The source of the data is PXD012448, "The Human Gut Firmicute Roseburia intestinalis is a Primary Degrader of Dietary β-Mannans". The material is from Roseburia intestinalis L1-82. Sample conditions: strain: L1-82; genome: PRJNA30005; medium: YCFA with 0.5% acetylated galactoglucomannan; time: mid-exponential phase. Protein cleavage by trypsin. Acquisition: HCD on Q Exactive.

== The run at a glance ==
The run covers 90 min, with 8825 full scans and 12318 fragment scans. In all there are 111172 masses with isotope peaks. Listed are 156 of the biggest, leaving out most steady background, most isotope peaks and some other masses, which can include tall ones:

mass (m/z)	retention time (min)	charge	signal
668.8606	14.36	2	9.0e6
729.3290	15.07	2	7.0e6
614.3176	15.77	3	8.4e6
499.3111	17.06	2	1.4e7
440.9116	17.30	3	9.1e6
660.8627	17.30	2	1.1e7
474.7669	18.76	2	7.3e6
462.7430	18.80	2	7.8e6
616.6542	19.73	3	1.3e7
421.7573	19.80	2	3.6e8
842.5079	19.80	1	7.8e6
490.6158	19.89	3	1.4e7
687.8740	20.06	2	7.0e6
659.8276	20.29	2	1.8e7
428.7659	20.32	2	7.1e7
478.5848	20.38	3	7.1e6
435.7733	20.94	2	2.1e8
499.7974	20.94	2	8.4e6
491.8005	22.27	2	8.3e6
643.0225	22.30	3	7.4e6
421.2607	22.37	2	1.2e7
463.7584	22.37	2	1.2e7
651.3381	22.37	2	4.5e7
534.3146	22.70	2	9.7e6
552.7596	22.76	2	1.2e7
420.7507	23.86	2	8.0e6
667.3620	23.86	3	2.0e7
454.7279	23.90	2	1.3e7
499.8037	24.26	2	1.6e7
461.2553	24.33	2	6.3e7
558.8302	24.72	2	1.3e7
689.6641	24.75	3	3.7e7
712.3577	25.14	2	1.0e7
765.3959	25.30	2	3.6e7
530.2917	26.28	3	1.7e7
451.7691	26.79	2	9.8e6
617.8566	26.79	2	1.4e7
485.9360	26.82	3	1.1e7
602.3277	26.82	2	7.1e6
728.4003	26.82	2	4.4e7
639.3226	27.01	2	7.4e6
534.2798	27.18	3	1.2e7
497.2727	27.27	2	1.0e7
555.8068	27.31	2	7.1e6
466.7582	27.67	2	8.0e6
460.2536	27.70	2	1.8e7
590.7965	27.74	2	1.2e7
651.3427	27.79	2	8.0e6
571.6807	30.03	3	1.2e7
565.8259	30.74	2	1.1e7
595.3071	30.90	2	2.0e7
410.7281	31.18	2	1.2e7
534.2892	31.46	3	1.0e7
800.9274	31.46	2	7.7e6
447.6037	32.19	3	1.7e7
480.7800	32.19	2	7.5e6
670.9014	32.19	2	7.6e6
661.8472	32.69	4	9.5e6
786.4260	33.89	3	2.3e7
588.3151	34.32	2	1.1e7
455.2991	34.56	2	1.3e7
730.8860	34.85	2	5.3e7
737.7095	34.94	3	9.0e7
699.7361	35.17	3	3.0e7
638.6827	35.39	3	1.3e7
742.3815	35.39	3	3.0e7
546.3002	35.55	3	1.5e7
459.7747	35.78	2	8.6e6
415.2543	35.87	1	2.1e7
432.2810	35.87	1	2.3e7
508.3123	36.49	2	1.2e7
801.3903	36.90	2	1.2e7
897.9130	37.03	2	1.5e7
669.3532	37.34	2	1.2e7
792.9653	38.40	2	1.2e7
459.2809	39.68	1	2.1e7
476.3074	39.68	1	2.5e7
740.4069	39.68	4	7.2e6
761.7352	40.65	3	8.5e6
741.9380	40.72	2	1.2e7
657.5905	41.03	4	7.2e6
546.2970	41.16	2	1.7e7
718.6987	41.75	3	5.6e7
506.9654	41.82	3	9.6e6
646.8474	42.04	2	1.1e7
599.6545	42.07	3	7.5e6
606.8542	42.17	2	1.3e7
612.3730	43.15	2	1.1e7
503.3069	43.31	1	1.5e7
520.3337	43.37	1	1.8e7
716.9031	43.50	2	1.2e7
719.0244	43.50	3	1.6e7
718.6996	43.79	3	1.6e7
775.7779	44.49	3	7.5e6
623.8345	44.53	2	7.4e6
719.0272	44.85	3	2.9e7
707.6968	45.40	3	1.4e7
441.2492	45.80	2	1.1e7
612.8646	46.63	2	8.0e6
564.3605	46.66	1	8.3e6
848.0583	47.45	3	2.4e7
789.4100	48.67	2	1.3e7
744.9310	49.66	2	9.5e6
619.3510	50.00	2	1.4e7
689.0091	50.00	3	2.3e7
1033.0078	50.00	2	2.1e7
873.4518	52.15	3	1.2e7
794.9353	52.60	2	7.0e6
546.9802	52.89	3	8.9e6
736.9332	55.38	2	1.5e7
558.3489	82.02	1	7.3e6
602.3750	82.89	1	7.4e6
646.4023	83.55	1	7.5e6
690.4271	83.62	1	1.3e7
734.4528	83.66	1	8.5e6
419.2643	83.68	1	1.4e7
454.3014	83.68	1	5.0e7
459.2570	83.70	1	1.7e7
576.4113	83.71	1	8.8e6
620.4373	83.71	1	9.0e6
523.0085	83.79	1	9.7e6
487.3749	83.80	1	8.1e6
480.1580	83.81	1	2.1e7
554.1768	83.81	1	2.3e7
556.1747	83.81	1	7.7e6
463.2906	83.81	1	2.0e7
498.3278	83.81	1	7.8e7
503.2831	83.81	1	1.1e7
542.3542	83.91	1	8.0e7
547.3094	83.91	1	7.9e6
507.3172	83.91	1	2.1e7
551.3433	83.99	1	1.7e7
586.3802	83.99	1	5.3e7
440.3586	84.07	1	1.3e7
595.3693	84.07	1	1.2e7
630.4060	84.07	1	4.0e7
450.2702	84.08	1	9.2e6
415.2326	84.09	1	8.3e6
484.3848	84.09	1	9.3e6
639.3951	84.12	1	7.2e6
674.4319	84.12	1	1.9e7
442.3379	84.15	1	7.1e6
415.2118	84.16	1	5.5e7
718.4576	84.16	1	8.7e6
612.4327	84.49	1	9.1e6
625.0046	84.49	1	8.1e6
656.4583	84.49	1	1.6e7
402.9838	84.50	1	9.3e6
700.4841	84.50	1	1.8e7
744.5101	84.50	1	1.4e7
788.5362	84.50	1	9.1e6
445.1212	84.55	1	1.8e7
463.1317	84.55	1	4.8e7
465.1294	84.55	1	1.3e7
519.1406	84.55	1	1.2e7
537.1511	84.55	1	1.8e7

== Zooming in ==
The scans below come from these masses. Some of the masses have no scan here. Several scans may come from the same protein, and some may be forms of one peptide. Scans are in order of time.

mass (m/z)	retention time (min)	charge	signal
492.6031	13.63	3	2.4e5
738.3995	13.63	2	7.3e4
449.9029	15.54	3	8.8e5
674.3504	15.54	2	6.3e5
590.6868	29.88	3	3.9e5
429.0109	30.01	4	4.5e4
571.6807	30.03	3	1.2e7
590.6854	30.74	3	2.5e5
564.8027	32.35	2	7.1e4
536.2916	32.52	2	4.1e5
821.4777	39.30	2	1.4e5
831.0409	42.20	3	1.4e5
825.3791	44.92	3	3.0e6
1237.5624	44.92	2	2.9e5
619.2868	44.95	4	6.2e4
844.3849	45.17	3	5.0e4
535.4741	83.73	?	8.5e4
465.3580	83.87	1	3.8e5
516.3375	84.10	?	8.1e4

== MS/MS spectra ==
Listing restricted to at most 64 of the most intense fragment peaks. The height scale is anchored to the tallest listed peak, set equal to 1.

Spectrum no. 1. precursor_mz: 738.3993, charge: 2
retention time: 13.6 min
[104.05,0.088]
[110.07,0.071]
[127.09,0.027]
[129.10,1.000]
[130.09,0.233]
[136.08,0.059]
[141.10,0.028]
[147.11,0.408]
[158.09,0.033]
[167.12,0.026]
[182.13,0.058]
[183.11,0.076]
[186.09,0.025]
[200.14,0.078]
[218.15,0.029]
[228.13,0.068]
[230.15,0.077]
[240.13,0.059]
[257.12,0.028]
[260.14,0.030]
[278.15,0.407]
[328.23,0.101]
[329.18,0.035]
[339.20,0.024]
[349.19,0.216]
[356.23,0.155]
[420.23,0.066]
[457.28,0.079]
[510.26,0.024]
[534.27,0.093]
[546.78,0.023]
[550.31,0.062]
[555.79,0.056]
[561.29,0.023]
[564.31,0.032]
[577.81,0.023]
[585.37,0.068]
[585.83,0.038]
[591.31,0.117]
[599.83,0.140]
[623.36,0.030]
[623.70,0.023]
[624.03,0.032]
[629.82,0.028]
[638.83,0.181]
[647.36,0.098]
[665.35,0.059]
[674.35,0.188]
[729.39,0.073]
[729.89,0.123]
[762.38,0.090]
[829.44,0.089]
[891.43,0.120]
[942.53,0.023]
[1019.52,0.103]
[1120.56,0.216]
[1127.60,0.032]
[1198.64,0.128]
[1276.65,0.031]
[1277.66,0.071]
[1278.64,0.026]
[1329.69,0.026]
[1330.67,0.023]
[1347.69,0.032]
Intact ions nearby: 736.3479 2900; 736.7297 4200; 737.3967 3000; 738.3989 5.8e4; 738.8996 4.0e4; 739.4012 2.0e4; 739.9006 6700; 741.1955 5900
Assigned peaks: imm. M 104.05 | y1-H2O 129.10 | y1-NH3 130.09 | y1 147.11 | int(NA-CO) 158.09 | b2-H2O 182.13 | b2-NH3 183.11 | int(NA) 186.09 | b2 200.14 | int(IN) 228.13 | int(TK) 230.15 | b3-NH3 240.13 | int(NAA) 257.12 | y2-H2O 260.14 | y2 278.15 | a4 328.23 | int(AGVT) 329.18 | b4-NH3 339.20 | y3 349.19 | b4 356.23 | y4 420.23 | b5 457.28 | y9²⁺ 510.26 | y5 534.27 | b11-NH3²⁺ 555.79 | b11²⁺ 564.31 | b6 585.37 | b12-NH3²⁺ 591.31 | b12²⁺ 599.83 | y12-H2O²⁺ 629.82 | y12²⁺ 638.83 | y6 647.36 | b13²⁺ 665.35 | y13²⁺ 674.35 | precursor-H2O²⁺ 729.39 | precursor-NH3²⁺ 729.89 | y7 762.38 | b8 829.44 | y8 891.43 | b9 942.53 | y9 1019.52 | y10 1120.56 | b11 1127.60 | b12 1198.64 | y12 1276.65 | b13 1329.69 | y13-NH3 1330.67 | y13 1347.69
Call: KAGVTKEDINAAMK [secure]

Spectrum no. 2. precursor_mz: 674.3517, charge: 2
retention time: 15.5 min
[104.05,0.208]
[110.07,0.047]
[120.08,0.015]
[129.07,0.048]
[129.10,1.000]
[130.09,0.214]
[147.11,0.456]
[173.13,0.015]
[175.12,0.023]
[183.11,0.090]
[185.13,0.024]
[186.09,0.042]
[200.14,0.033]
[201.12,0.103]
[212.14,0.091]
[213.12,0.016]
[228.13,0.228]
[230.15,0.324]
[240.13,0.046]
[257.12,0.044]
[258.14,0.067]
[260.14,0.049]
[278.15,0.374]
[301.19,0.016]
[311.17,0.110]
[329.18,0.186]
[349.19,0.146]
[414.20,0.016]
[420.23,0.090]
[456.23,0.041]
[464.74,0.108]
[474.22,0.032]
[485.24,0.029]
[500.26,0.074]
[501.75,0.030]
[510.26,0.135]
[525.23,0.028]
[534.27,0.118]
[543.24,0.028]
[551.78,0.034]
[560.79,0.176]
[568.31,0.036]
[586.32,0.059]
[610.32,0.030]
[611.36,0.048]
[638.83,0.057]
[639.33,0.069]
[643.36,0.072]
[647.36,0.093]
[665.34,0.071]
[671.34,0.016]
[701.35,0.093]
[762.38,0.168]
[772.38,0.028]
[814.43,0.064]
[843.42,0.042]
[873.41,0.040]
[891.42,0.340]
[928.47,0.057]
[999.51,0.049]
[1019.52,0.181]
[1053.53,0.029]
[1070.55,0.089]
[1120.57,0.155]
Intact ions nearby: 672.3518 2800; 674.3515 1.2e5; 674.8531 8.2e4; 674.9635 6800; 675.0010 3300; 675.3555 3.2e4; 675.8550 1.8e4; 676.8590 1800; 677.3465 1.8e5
Relative to scan 1, this peptide measures about 128.10 Da lighter. Recurring here: that scan's y5, y6, y7, y8, y9, y9²⁺, y10 and y12²⁺. Moved by the same mass: that scan's b4 to 228.13 (b3 here), b5 to 329.18 (b4 here), b8 to 701.35 (b7 here), b9 to 814.43 (b8 here), b11 to 999.51 (b10 here).
Assigned peaks: imm. M 104.05 | b2 129.07 | y1-H2O 129.10 | y1-NH3 130.09 | y1 147.11 | int(VT-CO) 173.13 | int(VT-H2O) 183.11 | int(NA) 186.09 | a3 200.14 | int(VT) 201.12 | int(TK-H2O) 212.14 | b3 228.13 | int(TK) 230.15 | int(KE-H2O) 240.13 | int(NAA) 257.12 | int(KE) 258.14 | y2-H2O 260.14 | y2 278.15 | a4 301.19 | b4-H2O 311.17 | b4 329.18 | y3 349.19 | int(DINA) 414.20 | y4 420.23 | b9-NH3²⁺ 456.23 | b9²⁺ 464.74 | int(TKED) 474.22 | b10²⁺ 500.26 | y9-NH3²⁺ 501.75 | y9²⁺ 510.26 | y5 534.27 | y10-H2O²⁺ 551.78 | y10²⁺ 560.79 | b6-H2O 568.31 | b6 586.32 | y11²⁺ 610.32 | y12²⁺ 638.83 | y12²⁺ iso1 639.33 | y6 647.36 | precursor-H2O²⁺ 665.34 | b7 701.35 | y7 762.38 | b8 814.43 | y8-H2O 873.41 | y8 891.42 | b9 928.47 | b10 999.51 | y9 1019.52 | b11-NH3 1053.53 | b11 1070.55 | y10 1120.57
Call: AGVTKEDINAAMK [secure]

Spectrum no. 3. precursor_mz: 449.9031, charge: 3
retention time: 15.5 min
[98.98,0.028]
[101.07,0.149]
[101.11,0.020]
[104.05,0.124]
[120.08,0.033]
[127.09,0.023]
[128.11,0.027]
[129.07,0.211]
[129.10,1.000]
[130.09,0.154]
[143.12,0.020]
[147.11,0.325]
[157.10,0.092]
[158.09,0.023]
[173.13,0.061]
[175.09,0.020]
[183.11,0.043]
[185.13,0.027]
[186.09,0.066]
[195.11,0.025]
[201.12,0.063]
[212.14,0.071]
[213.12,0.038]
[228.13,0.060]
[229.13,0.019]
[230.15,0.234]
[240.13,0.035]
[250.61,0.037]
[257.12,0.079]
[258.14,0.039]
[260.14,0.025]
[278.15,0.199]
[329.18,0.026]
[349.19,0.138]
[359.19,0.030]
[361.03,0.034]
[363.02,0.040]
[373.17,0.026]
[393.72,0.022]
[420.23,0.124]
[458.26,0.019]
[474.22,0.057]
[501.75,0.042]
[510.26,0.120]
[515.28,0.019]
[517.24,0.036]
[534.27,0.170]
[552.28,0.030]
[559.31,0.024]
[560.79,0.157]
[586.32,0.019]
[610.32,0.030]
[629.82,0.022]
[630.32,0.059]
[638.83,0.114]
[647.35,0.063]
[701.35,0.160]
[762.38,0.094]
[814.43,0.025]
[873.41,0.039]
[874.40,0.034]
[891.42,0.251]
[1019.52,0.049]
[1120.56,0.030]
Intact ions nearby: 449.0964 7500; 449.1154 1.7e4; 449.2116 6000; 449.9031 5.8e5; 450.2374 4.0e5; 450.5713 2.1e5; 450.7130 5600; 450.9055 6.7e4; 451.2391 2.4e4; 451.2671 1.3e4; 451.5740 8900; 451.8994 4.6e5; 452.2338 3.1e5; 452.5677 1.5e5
The same neutral mass as scan 2, in a different charge state and at about the same time. Shared peaks include scan 2's y7, y8, y9, y9²⁺, y10, y10²⁺, y11²⁺ and y12²⁺.
Assigned peaks: a2 101.07 | imm. K 101.11 | imm. M 104.05 | b2 129.07 | y1-H2O 129.10 | y1-NH3 130.09 | y1 147.11 | int(GV) 157.10 | int(NA-CO) 158.09 | int(VT-CO) 173.13 | int(VT-H2O) 183.11 | int(NA) 186.09 | int(VT) 201.12 | int(TK-H2O) 212.14 | b3 228.13 | int(TK) 230.15 | int(KE-H2O) 240.13 | int(NAA) 257.12 | int(KE) 258.14 | y2-H2O 260.14 | y2 278.15 | b4 329.18 | y3 349.19 | int(TKE) 359.19 | int(KED) 373.17 | y4 420.23 | int(VTKE) 458.26 | int(TKED) 474.22 | y9-NH3²⁺ 501.75 | y9²⁺ 510.26 | y5-NH3 517.24 | y5 534.27 | y10-NH3²⁺ 552.28 | y10²⁺ 560.79 | b6 586.32 | y11²⁺ 610.32 | y12-H2O²⁺ 629.82 | y12²⁺ 638.83 | y6 647.35 | b7 701.35 | y7 762.38 | b8 814.43 | y8-H2O 873.41 | y8-NH3 874.40 | y8 891.42 | y9 1019.52 | y10 1120.56
Call: AGVTKEDINAAMK [secure]

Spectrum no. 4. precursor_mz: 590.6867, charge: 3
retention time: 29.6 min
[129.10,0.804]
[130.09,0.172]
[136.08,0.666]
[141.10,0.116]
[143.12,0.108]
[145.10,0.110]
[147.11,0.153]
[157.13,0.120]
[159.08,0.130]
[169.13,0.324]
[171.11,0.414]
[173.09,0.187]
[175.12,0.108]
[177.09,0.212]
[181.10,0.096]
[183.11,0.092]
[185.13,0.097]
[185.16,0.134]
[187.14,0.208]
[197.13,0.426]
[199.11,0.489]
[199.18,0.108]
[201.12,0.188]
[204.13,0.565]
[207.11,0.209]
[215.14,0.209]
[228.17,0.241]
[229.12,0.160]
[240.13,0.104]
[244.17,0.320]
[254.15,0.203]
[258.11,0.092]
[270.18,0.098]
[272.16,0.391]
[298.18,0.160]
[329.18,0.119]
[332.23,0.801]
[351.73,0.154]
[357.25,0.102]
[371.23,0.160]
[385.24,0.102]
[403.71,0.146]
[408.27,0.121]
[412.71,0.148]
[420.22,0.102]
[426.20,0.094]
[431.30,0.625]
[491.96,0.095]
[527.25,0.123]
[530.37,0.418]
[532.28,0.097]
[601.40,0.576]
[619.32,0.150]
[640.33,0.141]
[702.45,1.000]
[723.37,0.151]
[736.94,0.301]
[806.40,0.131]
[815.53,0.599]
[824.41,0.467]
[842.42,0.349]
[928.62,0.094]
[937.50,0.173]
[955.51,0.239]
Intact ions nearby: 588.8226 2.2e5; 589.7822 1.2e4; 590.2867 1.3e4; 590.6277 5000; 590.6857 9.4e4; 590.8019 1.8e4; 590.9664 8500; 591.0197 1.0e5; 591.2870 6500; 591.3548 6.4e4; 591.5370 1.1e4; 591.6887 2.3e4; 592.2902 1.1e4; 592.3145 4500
Assigned peaks: y1-H2O 129.10 | y1-NH3 130.09 | int(AV-CO) 143.12 | int(TA-CO) 145.10 | y1 147.11 | int(TG) 159.08 | a2 169.13 | int(AV) 171.11 | int(TA) 173.09 | int(PT-H2O) 181.10 | int(TI-CO) 187.14 | b2 197.13 | int(PT) 199.11 | int(TI) 215.14 | int(TAV-H2O) 254.15 | a3 270.18 | int(TAV) 272.16 | b3 298.18 | y2 332.23 | y6²⁺ 351.73 | int(TAVV) 371.23 | int(LTAV) 385.24 | y7²⁺ 408.27 | y3 431.30 | y4 530.37 | y5 601.40 | b7 640.33 | y6 702.45 | b8-H2O 723.37 | y14²⁺ 736.94 | y7 815.53 | b9-H2O 824.41 | b9 842.42 | y8 928.62 | b10-H2O 937.50 | b10 955.51
Call: VPTPTGSTTILTAVVK[Carbamidomethyl]K [favoured]

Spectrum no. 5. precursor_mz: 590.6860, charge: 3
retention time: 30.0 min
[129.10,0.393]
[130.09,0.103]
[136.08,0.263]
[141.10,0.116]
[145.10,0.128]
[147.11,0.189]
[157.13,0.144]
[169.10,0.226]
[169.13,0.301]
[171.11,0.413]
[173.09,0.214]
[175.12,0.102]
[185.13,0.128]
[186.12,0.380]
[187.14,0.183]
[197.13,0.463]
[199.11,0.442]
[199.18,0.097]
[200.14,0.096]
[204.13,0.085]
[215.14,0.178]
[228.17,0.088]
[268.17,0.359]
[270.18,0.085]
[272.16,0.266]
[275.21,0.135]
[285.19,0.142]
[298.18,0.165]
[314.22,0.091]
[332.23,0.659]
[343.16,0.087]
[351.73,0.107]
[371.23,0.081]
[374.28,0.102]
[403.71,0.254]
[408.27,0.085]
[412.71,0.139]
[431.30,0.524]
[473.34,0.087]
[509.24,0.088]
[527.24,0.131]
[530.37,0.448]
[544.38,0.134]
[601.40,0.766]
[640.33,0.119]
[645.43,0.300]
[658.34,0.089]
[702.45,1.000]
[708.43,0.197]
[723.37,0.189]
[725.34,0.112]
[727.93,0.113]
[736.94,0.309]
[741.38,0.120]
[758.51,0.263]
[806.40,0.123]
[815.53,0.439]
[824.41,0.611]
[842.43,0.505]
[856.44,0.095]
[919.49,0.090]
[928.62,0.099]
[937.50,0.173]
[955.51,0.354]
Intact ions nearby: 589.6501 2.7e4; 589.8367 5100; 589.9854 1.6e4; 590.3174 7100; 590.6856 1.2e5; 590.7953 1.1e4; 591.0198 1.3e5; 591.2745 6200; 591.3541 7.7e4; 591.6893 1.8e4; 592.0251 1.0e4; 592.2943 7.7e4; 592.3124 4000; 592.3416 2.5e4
Assigned peaks: y1-H2O 129.10 | y1-NH3 130.09 | int(TA-CO) 145.10 | y1 147.11 | a2 169.13 | int(AV) 171.11 | int(TA) 173.09 | int(TI-CO) 187.14 | b2 197.13 | int(PT) 199.11 | int(TI) 215.14 | a3 270.18 | int(TAV) 272.16 | int(VK[Carbamidomethyl]) 285.19 | b3 298.18 | y2-H2O 314.22 | y2 332.23 | int(PTGS) 343.16 | y6²⁺ 351.73 | int(TAVV) 371.23 | y7²⁺ 408.27 | y3 431.30 | y4 530.37 | y5 601.40 | b7 640.33 | y6 702.45 | b8-H2O 723.37 | y14-H2O²⁺ 727.93 | y14²⁺ 736.94 | b8 741.38 | y7 815.53 | b9-H2O 824.41 | b9 842.43 | y8 928.62 | b10-H2O 937.50 | b10 955.51
Call: VPTPTGSTTILTAVVK[Carbamidomethyl]K [favoured]

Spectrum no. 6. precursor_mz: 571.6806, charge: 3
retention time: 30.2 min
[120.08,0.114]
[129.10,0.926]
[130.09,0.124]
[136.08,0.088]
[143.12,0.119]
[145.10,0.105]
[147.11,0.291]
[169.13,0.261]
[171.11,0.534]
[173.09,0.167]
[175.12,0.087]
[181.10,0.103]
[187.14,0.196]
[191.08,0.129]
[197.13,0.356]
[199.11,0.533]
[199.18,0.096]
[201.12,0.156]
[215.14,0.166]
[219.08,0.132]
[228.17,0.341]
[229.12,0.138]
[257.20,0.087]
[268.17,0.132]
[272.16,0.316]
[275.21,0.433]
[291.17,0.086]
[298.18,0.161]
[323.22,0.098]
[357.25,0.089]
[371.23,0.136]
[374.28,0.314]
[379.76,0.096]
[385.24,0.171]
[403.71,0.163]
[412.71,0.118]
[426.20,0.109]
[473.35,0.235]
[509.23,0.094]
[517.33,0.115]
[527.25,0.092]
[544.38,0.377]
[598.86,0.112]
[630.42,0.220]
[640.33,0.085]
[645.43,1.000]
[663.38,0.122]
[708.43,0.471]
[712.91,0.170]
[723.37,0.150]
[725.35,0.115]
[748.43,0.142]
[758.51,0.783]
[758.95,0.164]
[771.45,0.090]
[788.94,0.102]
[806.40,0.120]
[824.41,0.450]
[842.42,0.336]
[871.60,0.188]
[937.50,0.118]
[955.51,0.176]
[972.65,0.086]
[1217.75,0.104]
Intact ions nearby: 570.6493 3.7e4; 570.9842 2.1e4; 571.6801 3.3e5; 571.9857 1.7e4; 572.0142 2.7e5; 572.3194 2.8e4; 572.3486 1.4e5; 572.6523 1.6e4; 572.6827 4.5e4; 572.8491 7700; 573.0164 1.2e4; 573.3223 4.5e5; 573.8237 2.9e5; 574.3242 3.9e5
Assigned peaks: y1-H2O 129.10 | y1-NH3 130.09 | int(AV-CO) 143.12 | int(TA-CO) 145.10 | y1 147.11 | a2 169.13 | int(AV) 171.11 | int(TA) 173.09 | int(PT-H2O) 181.10 | int(TI-CO) 187.14 | b2 197.13 | int(PT) 199.11 | int(TI) 215.14 | int(VK) 228.17 | y2-H2O 257.20 | int(TAV) 272.16 | y2 275.21 | b3 298.18 | y6²⁺ 323.22 | y3-NH3 357.25 | int(TAVV) 371.23 | y3 374.28 | y7²⁺ 379.76 | int(LTAV) 385.24 | y4 473.35 | y5 544.38 | b7 640.33 | y6 645.43 | y14²⁺ 708.43 | b8-H2O 723.37 | y7 758.51 | y15²⁺ 758.95 | b9-H2O 824.41 | b9 842.42 | y8 871.60 | b10-H2O 937.50 | b10 955.51 | y9 972.65 | y12 1217.75
Call: VPTPTGSTTILTAVVKK [probable]

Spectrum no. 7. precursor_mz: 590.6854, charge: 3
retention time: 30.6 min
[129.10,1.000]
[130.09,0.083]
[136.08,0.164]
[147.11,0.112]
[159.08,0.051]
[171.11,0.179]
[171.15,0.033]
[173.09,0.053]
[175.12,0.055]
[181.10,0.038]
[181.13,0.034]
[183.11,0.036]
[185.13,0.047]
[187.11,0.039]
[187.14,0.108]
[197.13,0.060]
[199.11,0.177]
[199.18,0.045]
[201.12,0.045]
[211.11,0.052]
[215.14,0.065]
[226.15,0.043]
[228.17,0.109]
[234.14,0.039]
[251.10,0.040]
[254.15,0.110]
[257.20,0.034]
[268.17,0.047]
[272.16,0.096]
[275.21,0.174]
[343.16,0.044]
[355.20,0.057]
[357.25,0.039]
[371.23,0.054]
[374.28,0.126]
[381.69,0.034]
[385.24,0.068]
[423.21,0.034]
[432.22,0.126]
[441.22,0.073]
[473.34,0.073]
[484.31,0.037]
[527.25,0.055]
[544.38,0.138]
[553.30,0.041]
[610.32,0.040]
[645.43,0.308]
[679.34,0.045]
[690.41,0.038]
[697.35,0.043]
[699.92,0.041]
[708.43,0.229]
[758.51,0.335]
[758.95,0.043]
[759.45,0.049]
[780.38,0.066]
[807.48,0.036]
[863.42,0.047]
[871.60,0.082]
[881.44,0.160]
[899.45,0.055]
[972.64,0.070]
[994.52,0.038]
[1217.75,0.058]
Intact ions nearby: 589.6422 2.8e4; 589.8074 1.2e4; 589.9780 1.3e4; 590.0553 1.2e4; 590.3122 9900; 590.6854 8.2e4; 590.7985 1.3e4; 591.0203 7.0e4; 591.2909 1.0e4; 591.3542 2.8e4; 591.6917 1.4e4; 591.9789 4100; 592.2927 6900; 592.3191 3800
Compared with scan 6, the neutral mass is about 57.01 Da heavier. Recurring here: scan 6's y5, y6, y7, y8, y9, y12, y14²⁺ and y15²⁺. Shifted by that mass: scan 6's b2 to 254.15, b3 to 355.20, b7 to 697.35, b9 to 899.45.
Assigned peaks: a1 129.10 | y1-NH3 130.09 | y1 147.11 | int(TG) 159.08 | int(AV) 171.11 | int(TA) 173.09 | int(PT-H2O) 181.10 | int(TI-CO) 187.14 | int(TI-H2O) 197.13 | int(PT) 199.11 | int(TI) 215.14 | a2 226.15 | int(VK) 228.17 | b2 254.15 | y2-H2O 257.20 | int(TAV) 272.16 | y2 275.21 | int(PTGS) 343.16 | b3 355.20 | y3-NH3 357.25 | int(TAVV) 371.23 | y3 374.28 | int(LTAV) 385.24 | y4 473.34 | y5 544.38 | b5 553.30 | b6 610.32 | y6 645.43 | b7-H2O 679.34 | b7 697.35 | y14²⁺ 708.43 | y7 758.51 | y15²⁺ 758.95 | y15²⁺ iso1 759.45 | b8-H2O 780.38 | y16²⁺ 807.48 | y8 871.60 | b9-H2O 881.44 | b9 899.45 | y9 972.64 | b10-H2O 994.52 | y12 1217.75
Call: [Carbamidomethyl]-VPTPTGSTTILTAVVKK [probable]

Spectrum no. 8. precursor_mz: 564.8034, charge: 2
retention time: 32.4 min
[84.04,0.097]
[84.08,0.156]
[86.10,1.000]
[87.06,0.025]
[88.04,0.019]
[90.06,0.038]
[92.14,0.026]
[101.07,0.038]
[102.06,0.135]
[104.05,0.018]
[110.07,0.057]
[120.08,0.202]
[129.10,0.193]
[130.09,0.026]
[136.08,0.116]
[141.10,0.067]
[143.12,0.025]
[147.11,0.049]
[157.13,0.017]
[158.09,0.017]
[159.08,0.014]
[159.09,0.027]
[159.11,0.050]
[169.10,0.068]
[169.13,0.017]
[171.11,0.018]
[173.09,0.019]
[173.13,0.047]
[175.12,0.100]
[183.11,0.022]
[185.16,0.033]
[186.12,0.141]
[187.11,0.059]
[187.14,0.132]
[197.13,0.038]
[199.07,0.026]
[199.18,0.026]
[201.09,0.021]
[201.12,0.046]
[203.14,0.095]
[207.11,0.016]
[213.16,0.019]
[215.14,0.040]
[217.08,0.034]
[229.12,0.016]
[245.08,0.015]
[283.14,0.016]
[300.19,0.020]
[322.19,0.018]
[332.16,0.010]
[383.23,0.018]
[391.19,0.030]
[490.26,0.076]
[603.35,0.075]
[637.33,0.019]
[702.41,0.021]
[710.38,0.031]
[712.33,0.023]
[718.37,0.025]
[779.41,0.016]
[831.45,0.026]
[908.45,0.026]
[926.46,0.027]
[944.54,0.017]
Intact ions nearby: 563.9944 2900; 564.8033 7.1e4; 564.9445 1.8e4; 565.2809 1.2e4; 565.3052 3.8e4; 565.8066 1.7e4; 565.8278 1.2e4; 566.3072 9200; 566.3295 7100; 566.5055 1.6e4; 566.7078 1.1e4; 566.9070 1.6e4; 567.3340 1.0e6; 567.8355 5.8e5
Assigned peaks: imm. E-H2O 84.04 | imm. L/I 86.10 | y1 90.06 | imm. E 102.06 | imm. F 120.08 | imm. Y 136.08 | a2 187.14 | b2-H2O 197.13 | int(SE-H2O) 199.07 | y2 203.14 | b2 215.14 | int(SE) 217.08 | b3-NH3 383.23 | b5 710.38 | b6-H2O 779.41 | b7-H2O 908.45 | b7 926.46
Call: TIK[Carbamidomethyl]YFSELA [uncertain]; or [Carbamidomethyl]-TIKYFSELA [outside chance]
Localization is not certain.

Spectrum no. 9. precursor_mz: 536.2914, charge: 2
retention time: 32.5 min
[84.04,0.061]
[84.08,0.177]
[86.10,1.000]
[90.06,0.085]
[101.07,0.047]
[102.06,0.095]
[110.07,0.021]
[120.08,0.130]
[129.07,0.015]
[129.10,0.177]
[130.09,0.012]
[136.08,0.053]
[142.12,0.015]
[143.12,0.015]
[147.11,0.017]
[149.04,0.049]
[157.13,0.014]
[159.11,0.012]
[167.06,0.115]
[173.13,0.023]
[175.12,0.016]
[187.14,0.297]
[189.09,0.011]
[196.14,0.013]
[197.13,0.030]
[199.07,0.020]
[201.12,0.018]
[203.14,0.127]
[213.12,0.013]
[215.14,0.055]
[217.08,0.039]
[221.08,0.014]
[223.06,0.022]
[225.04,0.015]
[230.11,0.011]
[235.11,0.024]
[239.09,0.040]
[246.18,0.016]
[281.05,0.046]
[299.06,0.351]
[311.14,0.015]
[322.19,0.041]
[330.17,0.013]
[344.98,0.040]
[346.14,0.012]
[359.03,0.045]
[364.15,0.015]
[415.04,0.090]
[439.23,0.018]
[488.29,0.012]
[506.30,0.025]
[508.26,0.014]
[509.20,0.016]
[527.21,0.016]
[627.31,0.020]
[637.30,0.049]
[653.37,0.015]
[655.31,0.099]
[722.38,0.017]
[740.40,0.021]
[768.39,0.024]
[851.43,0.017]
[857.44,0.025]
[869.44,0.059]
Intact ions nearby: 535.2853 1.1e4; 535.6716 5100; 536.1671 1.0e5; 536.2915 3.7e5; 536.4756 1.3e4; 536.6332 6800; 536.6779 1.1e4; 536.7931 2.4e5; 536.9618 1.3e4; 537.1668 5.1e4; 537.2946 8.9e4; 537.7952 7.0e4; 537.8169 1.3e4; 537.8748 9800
Assigned peaks: imm. E-H2O 84.04 | imm. K-NH3 84.08 | imm. L/I 86.10 | y1 90.06 | imm. E 102.06 | imm. F 120.08 | imm. Y 136.08 | a2 187.14 | int(SE-CO) 189.09 | b2-H2O 197.13 | int(SE-H2O) 199.07 | y2 203.14 | b2 215.14 | int(SE) 217.08 | int(FS) 235.11 | int(YF) 311.14 | int(SEL) 330.17 | int(FSE-H2O) 346.14 | int(FSE) 364.15 | int(KYF) 439.23 | b4-H2O 488.29 | b4 506.30 | int(YFSE) 527.21 | b5 653.37 | b6-H2O 722.38 | b6 740.40 | b7-H2O 851.43 | y7 857.44 | b7 869.44
Call: TIKYFSELA [secure]

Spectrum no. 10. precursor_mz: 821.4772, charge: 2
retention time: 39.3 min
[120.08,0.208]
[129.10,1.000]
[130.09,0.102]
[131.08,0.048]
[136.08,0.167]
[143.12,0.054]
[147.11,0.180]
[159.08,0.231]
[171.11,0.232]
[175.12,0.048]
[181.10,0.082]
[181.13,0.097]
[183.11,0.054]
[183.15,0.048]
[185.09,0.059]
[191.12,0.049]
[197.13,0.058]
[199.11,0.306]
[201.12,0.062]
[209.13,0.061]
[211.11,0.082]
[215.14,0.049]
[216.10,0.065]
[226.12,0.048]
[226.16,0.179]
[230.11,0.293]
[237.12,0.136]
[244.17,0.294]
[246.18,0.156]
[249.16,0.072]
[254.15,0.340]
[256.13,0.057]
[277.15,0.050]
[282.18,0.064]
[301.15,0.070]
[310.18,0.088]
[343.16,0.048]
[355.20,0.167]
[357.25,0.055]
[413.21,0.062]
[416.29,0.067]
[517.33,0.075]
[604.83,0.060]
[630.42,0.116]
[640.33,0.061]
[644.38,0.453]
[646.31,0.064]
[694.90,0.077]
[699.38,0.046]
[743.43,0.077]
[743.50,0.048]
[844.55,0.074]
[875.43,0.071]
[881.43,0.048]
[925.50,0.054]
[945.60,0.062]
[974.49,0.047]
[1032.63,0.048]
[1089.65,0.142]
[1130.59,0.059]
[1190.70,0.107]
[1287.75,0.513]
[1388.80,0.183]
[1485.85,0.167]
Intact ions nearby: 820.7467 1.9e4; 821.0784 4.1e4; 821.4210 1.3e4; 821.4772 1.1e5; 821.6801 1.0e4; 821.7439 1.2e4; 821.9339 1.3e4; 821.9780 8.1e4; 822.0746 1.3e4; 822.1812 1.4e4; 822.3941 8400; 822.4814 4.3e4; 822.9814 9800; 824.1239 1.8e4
Compared with scan 7, the neutral mass is about 128.09 Da lighter. Shared peaks include scan 7's b2, b3 and y1. Moved by the same mass: scan 7's y3 to 246.18 (y2 here), y5 to 416.29 (y4 here), y6 to 517.33 (y5 here), y7 to 630.42 (y6 here), y8 to 743.50 (y7 here).
Assigned peaks: a1 129.10 | y1-NH3 130.09 | int(TG-CO) 131.08 | int(AV-CO) 143.12 | y1 147.11 | int(TG) 159.08 | int(AV) 171.11 | int(PT-H2O) 181.10 | int(TI-H2O) 197.13 | int(PT) 199.11 | int(TI) 215.14 | a2 226.16 | y2 246.18 | b2 254.15 | int(PTG) 256.13 | int(PTGS) 343.16 | b3 355.20 | y4 416.29 | y5 517.33 | y6 630.42 | y13²⁺ 644.38 | y14²⁺ 694.90 | y15²⁺ 743.43 | y7 743.50 | y8 844.55 | b9-H2O 881.43 | y9 945.60 | y10 1032.63 | y11 1089.65 | y12 1190.70 | y13 1287.75 | y14 1388.80 | y15 1485.85
Call: [Carbamidomethyl]-VPTPTGSTTILTAVVK [favoured]

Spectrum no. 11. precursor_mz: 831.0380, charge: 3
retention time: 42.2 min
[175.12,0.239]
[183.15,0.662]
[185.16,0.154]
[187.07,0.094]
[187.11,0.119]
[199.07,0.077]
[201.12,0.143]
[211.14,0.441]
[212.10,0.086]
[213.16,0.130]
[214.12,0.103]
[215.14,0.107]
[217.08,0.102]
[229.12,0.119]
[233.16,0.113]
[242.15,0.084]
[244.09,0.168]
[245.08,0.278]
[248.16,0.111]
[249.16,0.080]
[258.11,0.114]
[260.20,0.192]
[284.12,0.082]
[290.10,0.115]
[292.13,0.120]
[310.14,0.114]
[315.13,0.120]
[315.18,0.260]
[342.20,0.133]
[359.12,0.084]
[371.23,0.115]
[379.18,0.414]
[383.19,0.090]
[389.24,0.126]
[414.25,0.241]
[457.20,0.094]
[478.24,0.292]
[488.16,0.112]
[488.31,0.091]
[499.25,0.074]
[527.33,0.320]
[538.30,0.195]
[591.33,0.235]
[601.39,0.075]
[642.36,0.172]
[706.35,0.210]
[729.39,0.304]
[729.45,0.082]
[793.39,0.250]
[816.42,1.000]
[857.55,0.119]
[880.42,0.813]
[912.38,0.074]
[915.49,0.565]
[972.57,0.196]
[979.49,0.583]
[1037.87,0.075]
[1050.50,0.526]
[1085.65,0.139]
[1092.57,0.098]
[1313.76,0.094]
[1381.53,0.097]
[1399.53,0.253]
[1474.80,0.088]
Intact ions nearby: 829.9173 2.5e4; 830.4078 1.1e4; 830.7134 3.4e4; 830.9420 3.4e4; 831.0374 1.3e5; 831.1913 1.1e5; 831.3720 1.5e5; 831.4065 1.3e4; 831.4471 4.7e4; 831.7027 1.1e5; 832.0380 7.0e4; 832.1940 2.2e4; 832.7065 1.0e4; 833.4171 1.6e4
Assigned peaks: y1 175.12 | b3 214.12 | int(SSD) 290.10 | int(SFG) 292.13 | int(ANE) 315.13 | y3-CH4SO 315.18 | int(EIV) 342.20 | y3 379.18 | y4-CH4SO 414.25 | b5 457.20 | y4 478.24 | y5-CH4SO 527.33 | y5 591.33 | y6-CH4SO 642.36 | y6 706.35 | y7-CH4SO 729.39 | y7 793.39 | y8-CH4SO 816.42 | y8 880.42 | y9-CH4SO 915.49 | y9 979.49 | y10 1092.57 | b13-H2O 1381.53 | b13 1399.53
Call: AAANESFGYN[Deamidated]EDEIVSSDIVGM[Oxidation]R [uncertain]; or AAAN[Deamidated]ESFGYNEDEIVSSDIVGM[Oxidation]R [outside chance]
Localization is not certain.

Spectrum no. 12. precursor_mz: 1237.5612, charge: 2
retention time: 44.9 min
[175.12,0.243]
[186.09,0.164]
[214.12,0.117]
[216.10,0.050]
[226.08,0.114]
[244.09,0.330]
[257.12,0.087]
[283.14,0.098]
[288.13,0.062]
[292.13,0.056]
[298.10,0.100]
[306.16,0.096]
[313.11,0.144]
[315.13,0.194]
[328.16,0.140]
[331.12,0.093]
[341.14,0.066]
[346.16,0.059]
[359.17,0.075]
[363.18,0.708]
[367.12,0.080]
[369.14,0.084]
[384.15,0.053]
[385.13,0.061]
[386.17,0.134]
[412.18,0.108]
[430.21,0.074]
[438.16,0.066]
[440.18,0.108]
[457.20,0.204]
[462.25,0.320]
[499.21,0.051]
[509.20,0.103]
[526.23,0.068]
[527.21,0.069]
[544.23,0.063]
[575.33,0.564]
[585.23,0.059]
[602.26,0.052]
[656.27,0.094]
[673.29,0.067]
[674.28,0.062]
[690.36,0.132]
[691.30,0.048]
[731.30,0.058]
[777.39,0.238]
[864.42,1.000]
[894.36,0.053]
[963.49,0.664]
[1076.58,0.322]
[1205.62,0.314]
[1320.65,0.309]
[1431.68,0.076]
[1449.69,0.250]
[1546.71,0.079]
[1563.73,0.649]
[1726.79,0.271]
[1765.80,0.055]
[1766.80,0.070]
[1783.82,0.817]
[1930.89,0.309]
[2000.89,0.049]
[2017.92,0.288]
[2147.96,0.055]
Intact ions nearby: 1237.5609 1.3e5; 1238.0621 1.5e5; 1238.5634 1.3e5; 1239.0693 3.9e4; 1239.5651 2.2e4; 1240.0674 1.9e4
Assigned peaks: y1 175.12 | int(AN) 186.09 | b3 214.12 | int(NE-CO) 216.10 | int(NE-H2O) 226.08 | int(NE) 244.09 | int(AAN) 257.12 | int(SFG) 292.13 | y2 306.16 | int(NES-H2O) 313.11 | int(ANE) 315.13 | b4 328.16 | int(NES) 331.12 | y3-NH3 346.16 | y3 363.18 | int(AANE) 386.17 | b5-NH3 440.18 | b5 457.20 | y4 462.25 | b6-H2O 526.23 | b6-NH3 527.21 | b6 544.23 | y5 575.33 | b7-H2O 673.29 | b7-NH3 674.28 | y6 690.36 | b7 691.30 | b8-NH3 731.30 | y7 777.39 | y8 864.42 | b9-NH3 894.36 | y9 963.49 | y10 1076.58 | y11 1205.62 | y12 1320.65 | y13-H2O 1431.68 | y13 1449.69 | y14-NH3 1546.71 | y14 1563.73 | y15 1726.79 | y16-H2O 1765.80 | y16-NH3 1766.80 | y16 1783.82 | y17 1930.89 | y18-NH3 2000.89 | y18 2017.92
Call: AAANESFGYNEDEIVSSDIVGMR [secure]

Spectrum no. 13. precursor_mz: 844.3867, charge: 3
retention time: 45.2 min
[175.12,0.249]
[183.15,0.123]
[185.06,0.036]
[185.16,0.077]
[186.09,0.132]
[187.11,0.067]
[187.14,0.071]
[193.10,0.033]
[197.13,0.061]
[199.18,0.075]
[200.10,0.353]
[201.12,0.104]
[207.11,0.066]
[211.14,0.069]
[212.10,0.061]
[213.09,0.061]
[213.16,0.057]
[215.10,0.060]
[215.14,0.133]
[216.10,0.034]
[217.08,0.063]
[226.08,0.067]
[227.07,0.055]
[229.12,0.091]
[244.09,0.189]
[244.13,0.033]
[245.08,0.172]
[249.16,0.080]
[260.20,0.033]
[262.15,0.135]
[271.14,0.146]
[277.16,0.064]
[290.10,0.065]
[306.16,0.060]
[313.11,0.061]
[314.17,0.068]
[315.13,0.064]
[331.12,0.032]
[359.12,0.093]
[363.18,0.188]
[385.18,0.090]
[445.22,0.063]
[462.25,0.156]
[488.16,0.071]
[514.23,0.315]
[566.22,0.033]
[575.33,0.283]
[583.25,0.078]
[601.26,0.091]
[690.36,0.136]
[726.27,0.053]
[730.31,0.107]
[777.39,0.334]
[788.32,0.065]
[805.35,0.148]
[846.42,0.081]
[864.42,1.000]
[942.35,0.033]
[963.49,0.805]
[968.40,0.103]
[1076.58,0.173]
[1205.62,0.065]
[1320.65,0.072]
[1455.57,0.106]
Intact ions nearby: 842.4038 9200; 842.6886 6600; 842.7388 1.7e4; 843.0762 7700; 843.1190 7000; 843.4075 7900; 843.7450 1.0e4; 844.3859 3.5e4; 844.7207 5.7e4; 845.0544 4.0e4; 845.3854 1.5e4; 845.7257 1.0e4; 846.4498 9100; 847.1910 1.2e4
Against scan 12, this peptide measures about 57.03 Da heavier. The peaks in common include that scan's y5, y6, y7, y8, y9, y10, y11 and y12. Shifted by that mass: that scan's b4 to 385.18, b5 to 514.23, b6 to 601.26.
Assigned peaks: y1 175.12 | int(IV-CO) 185.16 | int(AN) 186.09 | int(VS) 187.11 | b2 200.10 | int(DI-CO) 201.12 | int(IV) 213.16 | int(NE-CO) 216.10 | int(ES) 217.08 | int(NE-H2O) 226.08 | int(ED-H2O) 227.07 | int(DI) 229.12 | int(NE) 244.09 | int(ED) 245.08 | b3 271.14 | int(SSD) 290.10 | y2 306.16 | int(NES-H2O) 313.11 | int(ANE) 315.13 | int(NES) 331.12 | int(NED) 359.12 | y3 363.18 | b4 385.18 | y4-NH3 445.22 | y4 462.25 | int(NEDE) 488.16 | b5 514.23 | y5 575.33 | b6-H2O 583.25 | b6 601.26 | y6 690.36 | b7-H2O 730.31 | y7 777.39 | b8-NH3 788.32 | b8 805.35 | y8-H2O 846.42 | y8 864.42 | y9 963.49 | b9 968.40 | y10 1076.58 | y11 1205.62 | y12 1320.65 | b13 1455.57
Call: [Carbamidomethyl]-AAANESFGYNEDEIVSSDIVGMR [favoured]

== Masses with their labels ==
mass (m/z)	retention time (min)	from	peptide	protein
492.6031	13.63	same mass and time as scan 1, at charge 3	KAGVTKEDINAAMK	gap
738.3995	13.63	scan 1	KAGVTKEDINAAMK	gap
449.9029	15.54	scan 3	AGVTKEDINAAMK	gap
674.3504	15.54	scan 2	AGVTKEDINAAMK	gap
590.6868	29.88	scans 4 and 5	VPTPTGSTTILTAVVK[Carbamidomethyl]K (uncertain)	gap, if the peptide is right
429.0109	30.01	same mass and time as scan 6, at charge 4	VPTPTGSTTILTAVVKK	gap
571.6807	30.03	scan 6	VPTPTGSTTILTAVVKK	gap
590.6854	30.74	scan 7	[Carbamidomethyl]-VPTPTGSTTILTAVVKK	gap
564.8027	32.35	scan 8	TIK[Carbamidomethyl]YFSELA (only a guess)	gap, if the peptide is right
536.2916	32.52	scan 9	TIKYFSELA	gap
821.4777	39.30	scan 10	[Carbamidomethyl]-VPTPTGSTTILTAVVK (uncertain)	gap, if the peptide is right
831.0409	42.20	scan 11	AAANESFGYN[Deamidated]EDEIVSSDIVGM[Oxidation]R (only a guess)	gap, if the peptide is right
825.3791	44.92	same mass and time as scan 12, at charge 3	AAANESFGYNEDEIVSSDIVGMR	gap
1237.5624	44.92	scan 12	AAANESFGYNEDEIVSSDIVGMR	gap
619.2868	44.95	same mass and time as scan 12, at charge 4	AAANESFGYNEDEIVSSDIVGMR	gap
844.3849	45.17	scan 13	[Carbamidomethyl]-AAANESFGYNEDEIVSSDIVGMR (uncertain)	gap, if the peptide is right
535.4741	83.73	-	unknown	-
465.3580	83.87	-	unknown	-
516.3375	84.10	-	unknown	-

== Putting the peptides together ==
- Scans 1, 2, 3, 6, 7, 9 and 12: 5 peptides of Glyceraldehyde-3-phosphate dehydrogenase (gap, C7GDN3). These scans cover residues 237-289 and 330-338 of its 338 residues. Scans 4, 5, 8, 10, 11 and 13 may belong here too.